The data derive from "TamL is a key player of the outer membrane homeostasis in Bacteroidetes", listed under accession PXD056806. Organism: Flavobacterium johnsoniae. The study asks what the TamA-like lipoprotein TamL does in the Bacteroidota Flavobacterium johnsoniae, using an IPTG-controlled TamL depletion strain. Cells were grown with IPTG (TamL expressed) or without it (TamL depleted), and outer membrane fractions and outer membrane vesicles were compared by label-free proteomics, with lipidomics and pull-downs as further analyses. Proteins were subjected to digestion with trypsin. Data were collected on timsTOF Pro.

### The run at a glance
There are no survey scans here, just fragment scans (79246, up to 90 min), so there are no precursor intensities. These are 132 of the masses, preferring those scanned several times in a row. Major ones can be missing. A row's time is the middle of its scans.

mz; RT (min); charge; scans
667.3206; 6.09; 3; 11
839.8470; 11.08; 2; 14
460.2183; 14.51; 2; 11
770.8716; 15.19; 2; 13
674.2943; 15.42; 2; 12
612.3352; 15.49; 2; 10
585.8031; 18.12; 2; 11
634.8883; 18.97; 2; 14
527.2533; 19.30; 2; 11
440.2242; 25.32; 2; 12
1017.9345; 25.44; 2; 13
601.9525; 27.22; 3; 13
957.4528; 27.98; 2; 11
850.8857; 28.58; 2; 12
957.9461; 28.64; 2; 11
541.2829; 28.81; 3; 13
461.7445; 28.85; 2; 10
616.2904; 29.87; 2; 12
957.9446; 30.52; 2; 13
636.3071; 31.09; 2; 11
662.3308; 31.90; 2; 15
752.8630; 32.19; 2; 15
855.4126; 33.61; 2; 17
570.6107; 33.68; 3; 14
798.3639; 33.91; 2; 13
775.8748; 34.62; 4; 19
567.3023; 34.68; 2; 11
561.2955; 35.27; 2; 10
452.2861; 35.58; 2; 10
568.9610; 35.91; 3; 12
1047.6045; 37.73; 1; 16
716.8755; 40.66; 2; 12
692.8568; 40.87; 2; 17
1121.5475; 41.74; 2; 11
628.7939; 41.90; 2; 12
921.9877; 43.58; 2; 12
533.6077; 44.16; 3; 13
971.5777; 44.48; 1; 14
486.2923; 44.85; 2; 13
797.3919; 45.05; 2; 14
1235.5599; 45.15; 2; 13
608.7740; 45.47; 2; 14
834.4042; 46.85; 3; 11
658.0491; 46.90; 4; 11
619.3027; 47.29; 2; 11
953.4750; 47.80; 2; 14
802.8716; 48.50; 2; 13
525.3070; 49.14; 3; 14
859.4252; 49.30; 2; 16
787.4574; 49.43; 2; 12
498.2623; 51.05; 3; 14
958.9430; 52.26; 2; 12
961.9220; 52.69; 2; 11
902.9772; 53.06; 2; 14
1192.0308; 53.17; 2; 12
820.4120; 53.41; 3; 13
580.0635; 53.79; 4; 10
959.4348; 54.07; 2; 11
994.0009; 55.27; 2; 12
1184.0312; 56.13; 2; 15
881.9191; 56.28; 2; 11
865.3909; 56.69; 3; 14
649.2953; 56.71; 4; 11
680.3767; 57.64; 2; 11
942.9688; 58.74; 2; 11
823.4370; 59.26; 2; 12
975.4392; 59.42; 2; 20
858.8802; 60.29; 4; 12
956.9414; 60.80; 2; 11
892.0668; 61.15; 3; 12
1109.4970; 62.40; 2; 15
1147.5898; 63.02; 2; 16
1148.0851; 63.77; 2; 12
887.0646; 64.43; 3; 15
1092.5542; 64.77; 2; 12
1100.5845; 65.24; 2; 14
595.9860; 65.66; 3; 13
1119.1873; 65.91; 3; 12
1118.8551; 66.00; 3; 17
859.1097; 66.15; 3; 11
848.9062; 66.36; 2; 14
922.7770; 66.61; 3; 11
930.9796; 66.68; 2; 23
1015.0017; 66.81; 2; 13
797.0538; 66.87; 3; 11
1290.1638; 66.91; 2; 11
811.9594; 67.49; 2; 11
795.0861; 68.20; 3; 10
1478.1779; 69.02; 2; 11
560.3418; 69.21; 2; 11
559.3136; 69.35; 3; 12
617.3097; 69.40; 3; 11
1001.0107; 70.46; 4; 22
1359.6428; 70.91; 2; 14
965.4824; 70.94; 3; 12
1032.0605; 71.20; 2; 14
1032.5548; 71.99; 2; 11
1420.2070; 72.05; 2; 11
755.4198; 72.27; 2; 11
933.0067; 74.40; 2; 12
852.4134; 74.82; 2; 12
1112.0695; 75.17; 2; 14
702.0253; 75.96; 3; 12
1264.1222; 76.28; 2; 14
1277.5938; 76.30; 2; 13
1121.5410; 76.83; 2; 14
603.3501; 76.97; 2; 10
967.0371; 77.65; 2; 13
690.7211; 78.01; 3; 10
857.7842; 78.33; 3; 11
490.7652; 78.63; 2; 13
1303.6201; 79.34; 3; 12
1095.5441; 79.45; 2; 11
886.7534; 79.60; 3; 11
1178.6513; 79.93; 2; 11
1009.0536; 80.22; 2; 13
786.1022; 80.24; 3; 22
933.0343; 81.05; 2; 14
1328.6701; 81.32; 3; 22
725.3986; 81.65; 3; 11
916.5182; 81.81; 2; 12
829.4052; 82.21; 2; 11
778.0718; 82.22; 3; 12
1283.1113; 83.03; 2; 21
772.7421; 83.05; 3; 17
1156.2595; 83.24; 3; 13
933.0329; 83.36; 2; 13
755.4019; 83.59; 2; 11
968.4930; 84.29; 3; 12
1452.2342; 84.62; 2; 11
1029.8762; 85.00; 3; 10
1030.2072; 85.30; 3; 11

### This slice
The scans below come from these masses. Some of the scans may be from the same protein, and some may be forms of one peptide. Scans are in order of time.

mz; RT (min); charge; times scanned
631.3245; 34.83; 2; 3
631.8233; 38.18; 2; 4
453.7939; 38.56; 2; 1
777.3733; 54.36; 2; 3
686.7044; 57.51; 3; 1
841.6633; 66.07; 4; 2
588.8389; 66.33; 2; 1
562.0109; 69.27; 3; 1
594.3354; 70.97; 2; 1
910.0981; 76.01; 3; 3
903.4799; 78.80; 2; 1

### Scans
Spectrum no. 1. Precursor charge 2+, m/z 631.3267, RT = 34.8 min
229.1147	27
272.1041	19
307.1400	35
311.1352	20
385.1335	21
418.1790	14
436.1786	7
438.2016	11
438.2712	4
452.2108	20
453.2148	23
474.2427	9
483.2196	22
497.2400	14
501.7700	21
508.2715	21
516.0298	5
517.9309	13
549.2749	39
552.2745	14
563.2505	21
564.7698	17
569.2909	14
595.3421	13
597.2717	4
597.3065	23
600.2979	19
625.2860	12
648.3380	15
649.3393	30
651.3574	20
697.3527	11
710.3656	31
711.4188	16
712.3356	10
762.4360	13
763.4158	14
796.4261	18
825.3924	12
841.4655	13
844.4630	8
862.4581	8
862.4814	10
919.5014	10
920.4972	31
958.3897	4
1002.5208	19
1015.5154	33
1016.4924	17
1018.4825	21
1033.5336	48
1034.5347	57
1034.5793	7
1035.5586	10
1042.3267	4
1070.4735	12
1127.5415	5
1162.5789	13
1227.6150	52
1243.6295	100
Fragment assignments:
mz,ion
307.1400,y2
436.1786,y3
549.2749,y4
648.3380,y5
862.4814,y7
919.5014,y8
1033.5336,y9
1162.5789,y10
229.1147,b2
418.1790,y3-H2O
844.4630,y7-H2O
1015.5154,y9-H2O
1016.4924,y9-NH3
508.2715,y9-H2O++
483.2196,b5-H2O
1034.5347,y9 isotope
Best candidate: VENGTLVIEC[+57.0215]K
Estimated probability: 99%
Protein: Hypothetical lipoprotein (Fjoh_0197, A5FNI4)

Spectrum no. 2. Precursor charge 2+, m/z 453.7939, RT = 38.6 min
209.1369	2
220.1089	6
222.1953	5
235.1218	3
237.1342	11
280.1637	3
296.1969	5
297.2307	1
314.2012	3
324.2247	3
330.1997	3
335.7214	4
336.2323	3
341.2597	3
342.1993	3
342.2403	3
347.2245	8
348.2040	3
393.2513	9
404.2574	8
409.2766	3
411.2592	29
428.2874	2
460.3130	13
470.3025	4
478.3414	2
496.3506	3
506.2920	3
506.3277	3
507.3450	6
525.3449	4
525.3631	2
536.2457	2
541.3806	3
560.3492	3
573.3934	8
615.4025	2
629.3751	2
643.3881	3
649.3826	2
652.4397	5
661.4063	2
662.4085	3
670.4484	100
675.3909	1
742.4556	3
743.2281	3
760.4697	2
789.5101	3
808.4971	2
Fragment assignments:
mz,ion
347.2245,y3
460.3130,y4
573.3934,y5
670.4484,y6
404.2574,y7++
237.1342,b2
560.3492,b5
760.4697,b7
330.1997,y3-NH3
652.4397,y6-H2O
629.3751,b6-H2O
742.4556,b7-H2O
209.1369,a2
324.2247,internal PIL
348.2040,internal HPI
411.2592,internal PILS
Best candidate: VHPILSLK
Estimated probability: 99%
Protein: Hypothetical lipoprotein (Fjoh_0197, A5FNI4)

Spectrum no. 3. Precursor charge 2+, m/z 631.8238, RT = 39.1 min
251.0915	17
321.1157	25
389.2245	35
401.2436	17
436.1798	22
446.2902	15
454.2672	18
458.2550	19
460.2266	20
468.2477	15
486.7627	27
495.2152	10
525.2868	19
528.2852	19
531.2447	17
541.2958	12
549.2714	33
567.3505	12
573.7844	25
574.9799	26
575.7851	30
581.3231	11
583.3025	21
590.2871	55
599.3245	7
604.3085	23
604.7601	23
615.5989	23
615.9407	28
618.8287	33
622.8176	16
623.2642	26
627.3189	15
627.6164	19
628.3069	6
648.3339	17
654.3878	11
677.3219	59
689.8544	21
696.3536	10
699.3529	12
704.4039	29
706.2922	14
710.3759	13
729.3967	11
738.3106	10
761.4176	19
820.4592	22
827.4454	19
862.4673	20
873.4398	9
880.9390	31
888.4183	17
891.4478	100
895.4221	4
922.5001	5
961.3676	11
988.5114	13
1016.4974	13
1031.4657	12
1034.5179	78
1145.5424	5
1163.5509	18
Against scan 1, this peptide measures about 0.99 Da heavier. Shared peaks include that scan's y3, y4, y5 and y7. Moved by the same mass: that scan's y9 to 1034.5179, y10 to 1163.5509.
Fragment assignments:
mz,ion
436.1798,y3
549.2714,y4
648.3339,y5
761.4176,y6
862.4673,y7
1034.5179,y9
1163.5509,y10
827.4454,b8
1016.4974,y9-H2O
1145.5424,y10-H2O
696.3536,b7-H2O
622.8176,precursor-H2O++
Best candidate: VEN[+0.9840]GTLVIEC[+57.0215]K
Estimated probability: 90%
Protein: Hypothetical lipoprotein (Fjoh_0197, A5FNI4)

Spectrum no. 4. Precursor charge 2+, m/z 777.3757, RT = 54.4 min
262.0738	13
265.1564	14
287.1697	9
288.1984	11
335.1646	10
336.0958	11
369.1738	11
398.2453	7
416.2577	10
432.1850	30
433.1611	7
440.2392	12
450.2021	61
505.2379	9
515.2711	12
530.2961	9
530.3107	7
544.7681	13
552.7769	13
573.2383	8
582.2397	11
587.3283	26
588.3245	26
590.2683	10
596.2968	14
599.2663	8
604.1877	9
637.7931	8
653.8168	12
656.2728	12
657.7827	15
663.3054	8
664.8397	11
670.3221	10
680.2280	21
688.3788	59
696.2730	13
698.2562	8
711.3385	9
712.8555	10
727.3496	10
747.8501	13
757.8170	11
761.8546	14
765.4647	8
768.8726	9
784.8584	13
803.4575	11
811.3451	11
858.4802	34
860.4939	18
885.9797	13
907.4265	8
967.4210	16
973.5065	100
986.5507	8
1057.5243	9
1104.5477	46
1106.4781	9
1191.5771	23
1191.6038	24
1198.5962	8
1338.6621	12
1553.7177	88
Fragment assignments: no ion series assigned
Best candidate: no reliable match

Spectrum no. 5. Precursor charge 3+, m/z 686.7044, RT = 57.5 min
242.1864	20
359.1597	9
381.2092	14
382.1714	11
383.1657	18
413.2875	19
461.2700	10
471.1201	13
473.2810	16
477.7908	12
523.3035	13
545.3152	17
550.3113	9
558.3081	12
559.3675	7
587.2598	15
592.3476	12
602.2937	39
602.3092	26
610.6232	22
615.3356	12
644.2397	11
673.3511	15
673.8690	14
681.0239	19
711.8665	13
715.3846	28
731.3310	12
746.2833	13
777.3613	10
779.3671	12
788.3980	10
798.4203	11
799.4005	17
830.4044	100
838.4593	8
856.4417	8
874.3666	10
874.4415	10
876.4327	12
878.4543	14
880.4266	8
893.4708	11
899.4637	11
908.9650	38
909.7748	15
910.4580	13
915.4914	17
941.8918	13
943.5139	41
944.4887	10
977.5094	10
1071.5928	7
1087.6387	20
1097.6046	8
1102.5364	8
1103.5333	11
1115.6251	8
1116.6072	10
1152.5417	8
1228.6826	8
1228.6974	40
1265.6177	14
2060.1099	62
Fragment assignments:
mz,ion
602.2937,y6
715.3846,y7
830.4044,y8
908.9650,y17++
242.1864,b2
915.4914,b8
1115.6251,b10
558.3081,b10++
1228.6974,b11
1097.6046,b10-H2O
681.0239,precursor-NH3+++
Best candidate: KLPGKDEFTVIDLGNNAAR
Estimated probability: 90%
Protein: Superfamily II DNA or RNA helicase (SAMN05444388_110136, A0A1M6TNR7)

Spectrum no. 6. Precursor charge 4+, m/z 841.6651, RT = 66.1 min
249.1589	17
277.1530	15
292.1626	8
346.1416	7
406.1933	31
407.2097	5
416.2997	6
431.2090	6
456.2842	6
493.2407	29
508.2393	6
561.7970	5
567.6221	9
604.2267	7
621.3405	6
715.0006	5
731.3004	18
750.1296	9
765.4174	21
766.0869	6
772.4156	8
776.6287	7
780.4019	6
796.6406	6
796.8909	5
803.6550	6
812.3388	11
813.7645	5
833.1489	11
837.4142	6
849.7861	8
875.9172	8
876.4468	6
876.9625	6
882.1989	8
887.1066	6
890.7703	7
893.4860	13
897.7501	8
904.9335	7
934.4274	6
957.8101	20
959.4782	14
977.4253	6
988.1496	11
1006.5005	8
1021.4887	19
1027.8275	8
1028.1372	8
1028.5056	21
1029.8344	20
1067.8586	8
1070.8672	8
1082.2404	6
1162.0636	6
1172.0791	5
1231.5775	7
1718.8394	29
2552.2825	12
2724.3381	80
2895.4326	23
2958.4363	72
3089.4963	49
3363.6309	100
Fragment assignments:
mz,ion
416.2997,y3
765.4174,y6
893.4860,y7
561.7970,y9++
1718.8394,y15
1006.5005,y18++
780.4019,y21+++
2552.2825,y23
2724.3381,y25
957.8101,y26+++
2958.4363,y27
1029.8344,y28+++
277.1530,b2
406.1933,b3
812.3388,b7
715.0006,b20+++
876.4468,y7-NH3
249.1589,a2
837.4142,precursor-NH3++++
3363.6309,precursor
Best candidate: YLESFGDNVDVLGVHHSTGDVTQQSFDIKR
Estimated probability: 90%
Protein: Phosphate-selective porin O and P (Fjoh_0105, A5FNS6)

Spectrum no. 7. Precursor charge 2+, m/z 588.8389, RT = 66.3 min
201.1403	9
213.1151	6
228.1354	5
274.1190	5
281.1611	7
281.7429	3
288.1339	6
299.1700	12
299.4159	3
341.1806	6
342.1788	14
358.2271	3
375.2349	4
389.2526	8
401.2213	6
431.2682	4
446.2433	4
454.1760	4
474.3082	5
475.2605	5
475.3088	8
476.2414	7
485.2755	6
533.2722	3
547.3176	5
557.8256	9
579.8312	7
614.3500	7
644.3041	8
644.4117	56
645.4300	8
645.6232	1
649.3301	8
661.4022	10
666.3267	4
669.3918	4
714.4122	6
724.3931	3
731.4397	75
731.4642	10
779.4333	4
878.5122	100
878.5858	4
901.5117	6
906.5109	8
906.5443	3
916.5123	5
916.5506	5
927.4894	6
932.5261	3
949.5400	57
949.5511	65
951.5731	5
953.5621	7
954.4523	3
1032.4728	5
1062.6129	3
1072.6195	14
Fragment assignments:
mz,ion
375.2349,y3
474.3082,y4
644.4117,y6
731.4397,y7
878.5122,y8
949.5511,y9
1062.6129,y10
228.1354,b2
299.1700,b3
446.2433,b4
533.2722,b5
901.5117,b9
714.4122,y7-NH3
932.5261,y9-NH3
281.1611,b3-H2O
579.8312,precursor-H2O++
Best candidate: NIAFSGLVVTR
Estimated probability: 99%
Protein: Candidate alpha-glycosyltransferase Glycosyltransferase family 4 (Fjoh_0292, A5FN98)

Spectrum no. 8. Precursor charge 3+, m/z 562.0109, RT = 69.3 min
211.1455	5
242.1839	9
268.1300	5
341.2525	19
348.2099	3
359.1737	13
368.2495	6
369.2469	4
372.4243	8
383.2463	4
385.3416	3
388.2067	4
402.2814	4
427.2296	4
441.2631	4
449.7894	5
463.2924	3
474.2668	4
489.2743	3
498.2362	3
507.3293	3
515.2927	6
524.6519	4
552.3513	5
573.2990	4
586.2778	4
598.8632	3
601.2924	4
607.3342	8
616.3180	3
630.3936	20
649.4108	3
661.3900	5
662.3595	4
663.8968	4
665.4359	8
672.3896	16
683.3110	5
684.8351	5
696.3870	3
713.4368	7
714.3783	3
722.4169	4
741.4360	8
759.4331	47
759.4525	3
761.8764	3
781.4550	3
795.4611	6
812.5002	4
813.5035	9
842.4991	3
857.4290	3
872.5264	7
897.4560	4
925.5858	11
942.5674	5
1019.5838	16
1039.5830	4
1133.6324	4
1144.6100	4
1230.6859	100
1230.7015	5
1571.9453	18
Fragment assignments:
mz,ion
402.2814,y3
630.3936,y5
759.4331,y6
872.5264,y7
1019.5838,y8
1133.6324,y9
1230.6859,y10
672.3896,y11++
242.1839,b2
341.2525,b3
665.4359,b6
812.5002,b7
925.5858,b8
463.2924,b8++
741.4360,y6-H2O
607.3342,y10-NH3++
795.4611,b7-NH3
211.1455,internal IP
359.1737,internal PNF
601.2924,internal PNFIE
714.3783,internal PNFIEL
Best candidate: IKVIPNFIELDKVR
Estimated probability: 99%
Protein: N-acetyl-alpha-D-glucosaminyl L-malate synthase BshA (SAMN05444388_10250, A0A1M5IEC5)

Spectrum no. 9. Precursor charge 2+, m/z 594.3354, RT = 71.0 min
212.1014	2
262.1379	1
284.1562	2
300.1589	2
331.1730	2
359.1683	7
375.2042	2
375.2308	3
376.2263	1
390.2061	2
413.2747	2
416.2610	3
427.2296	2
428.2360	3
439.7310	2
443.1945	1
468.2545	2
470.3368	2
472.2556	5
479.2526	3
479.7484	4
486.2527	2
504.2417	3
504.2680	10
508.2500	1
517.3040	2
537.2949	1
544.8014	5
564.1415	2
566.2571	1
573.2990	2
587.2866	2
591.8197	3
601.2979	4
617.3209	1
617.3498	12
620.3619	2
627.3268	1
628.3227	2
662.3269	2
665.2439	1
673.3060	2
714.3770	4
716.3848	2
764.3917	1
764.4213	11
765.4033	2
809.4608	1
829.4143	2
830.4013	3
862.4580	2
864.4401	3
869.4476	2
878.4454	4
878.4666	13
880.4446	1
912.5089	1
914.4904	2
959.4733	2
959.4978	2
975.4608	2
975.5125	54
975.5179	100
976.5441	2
Fragment assignments:
mz,ion
262.1379,y2
375.2308,y3
504.2680,y4
617.3498,y5
764.4213,y6
878.4666,y7
439.7310,y7++
975.5125,y8
544.8014,y9++
486.2527,y4-H2O
479.2526,y8-H2O++
479.7484,y8-NH3++
359.1683,internal PNF
375.2042,internal NFI
472.2556,internal IPNF
504.2417,internal NFIE
601.2979,internal PNFIE
714.3770,internal PNFIEL
Best candidate: VIPNFIELDK
Estimated probability: 99%
Protein: N-acetyl-alpha-D-glucosaminyl L-malate synthase BshA (SAMN05444388_10250, A0A1M5IEC5)

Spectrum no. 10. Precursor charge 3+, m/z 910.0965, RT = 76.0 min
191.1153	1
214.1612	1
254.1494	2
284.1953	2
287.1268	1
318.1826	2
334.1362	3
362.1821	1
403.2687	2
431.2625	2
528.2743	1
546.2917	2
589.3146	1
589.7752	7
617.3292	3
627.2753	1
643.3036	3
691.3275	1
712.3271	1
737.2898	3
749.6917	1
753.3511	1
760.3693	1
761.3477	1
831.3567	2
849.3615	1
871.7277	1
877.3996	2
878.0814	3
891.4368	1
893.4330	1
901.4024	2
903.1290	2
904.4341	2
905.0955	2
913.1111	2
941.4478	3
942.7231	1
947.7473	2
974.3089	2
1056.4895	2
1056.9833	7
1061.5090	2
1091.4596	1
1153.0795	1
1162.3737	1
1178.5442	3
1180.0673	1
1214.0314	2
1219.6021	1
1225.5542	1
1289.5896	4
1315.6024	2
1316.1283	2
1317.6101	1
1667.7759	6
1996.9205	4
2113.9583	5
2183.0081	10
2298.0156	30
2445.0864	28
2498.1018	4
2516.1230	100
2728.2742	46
Fragment assignments:
mz,ion
643.3036,y5
1178.5442,y9
589.7752,y9++
1667.7759,y13
941.4478,y15++
1996.9205,y16
1056.4895,y17++
2183.0081,y18
2298.0156,y19
2516.1230,y21
284.1953,b3
431.2625,b4
546.2917,b5
617.3292,b6
1061.5090,b10
2445.0864,b21
753.3511,y6-H2O
901.4024,y7-NH3
1289.5896,y10-H2O
1214.0314,y20-H2O++
2498.1018,y21-H2O
528.2743,b5-H2O
403.2687,a4
904.4341,precursor-NH3+++
2728.2742,precursor
334.1362,internal AFD
Best candidate: VIAFDADDTLFVNEPYFQETEHK
Estimated probability: 99%
Protein: Putative hydrolase of the HAD superfamily (SAMN05444388_10857, A0A1M5R967)

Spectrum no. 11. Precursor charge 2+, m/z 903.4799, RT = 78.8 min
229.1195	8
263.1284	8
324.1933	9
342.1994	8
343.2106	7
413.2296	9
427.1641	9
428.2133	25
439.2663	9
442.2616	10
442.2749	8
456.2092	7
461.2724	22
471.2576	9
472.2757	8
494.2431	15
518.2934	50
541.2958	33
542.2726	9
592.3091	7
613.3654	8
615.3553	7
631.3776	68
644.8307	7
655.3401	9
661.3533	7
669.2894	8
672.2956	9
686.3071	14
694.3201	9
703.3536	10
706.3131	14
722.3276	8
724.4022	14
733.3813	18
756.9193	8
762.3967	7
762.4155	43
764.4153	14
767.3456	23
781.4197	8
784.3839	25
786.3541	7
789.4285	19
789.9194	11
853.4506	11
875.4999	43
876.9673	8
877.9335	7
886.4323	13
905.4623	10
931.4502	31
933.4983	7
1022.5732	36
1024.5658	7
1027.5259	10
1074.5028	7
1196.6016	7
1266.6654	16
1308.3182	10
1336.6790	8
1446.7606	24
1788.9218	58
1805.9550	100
Fragment assignments:
mz,ion
461.2724,y4
518.2934,y5
631.3776,y6
762.4155,y7
875.4999,y8
1022.5732,y9
1336.6790,y12
789.4285,y14++
229.1195,b2
342.1994,b3
541.2958,b5
655.3401,b6
784.3839,b7
931.4502,b8
613.3654,y6-H2O
1446.7606,y13-H2O
324.1933,b3-H2O
767.3456,b7-NH3
1805.9550,precursor
428.2133,internal DIQA
Best candidate: LDIQANEFLMIGNSLK
Estimated probability: 99%
Protein: Putative hydrolase of the HAD superfamily (SAMN05444388_10857, A0A1M5R967)

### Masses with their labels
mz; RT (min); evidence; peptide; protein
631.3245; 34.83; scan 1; VENGTLVIEC[+57.0215]K; Hypothetical lipoprotein (A5FNI4)
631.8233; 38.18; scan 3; VEN[+0.9840]GTLVIEC[+57.0215]K; Hypothetical lipoprotein (A5FNI4)
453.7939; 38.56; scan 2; VHPILSLK; Hypothetical lipoprotein (A5FNI4)
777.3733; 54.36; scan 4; unknown; -
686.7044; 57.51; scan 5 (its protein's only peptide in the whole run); KLPGKDEFTVIDLGNNAAR; Superfamily II DNA or RNA helicase (A0A1M6TNR7) (rests on one peptide)
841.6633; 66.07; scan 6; YLESFGDNVDVLGVHHSTGDVTQQSFDIKR; Phosphate-selective porin O and P (A5FNS6)
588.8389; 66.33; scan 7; NIAFSGLVVTR; Candidate alpha-glycosyltransferase Glycosyltransferase family 4 (A5FN98)
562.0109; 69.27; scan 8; IKVIPNFIELDKVR; N-acetyl-alpha-D-glucosaminyl L-malate synthase BshA (A0A1M5IEC5)
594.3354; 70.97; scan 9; VIPNFIELDK; N-acetyl-alpha-D-glucosaminyl L-malate synthase BshA (A0A1M5IEC5)
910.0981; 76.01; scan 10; VIAFDADDTLFVNEPYFQETEHK; Putative hydrolase of the HAD superfamily (A0A1M5R967)
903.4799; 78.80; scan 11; LDIQANEFLMIGNSLK; Putative hydrolase of the HAD superfamily (A0A1M5R967)

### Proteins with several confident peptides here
- Scans 1, 2 and 3: 2 peptides of Hypothetical lipoprotein (Fjoh_0197, A5FNI4). These scans cover residues 85-95 and 206-213 of its 244 residues.
- Scans 8 and 9: 2 peptides of N-acetyl-alpha-D-glucosaminyl L-malate synthase BshA (SAMN05444388_10250, A0A1M5IEC5). These scans cover residues 169-182 of its 378 residues.
- Scans 10 and 11: 2 peptides of Putative hydrolase of the HAD superfamily (SAMN05444388_10857, A0A1M5R967). These scans cover residues 12-34 and 170-185 of its 235 residues.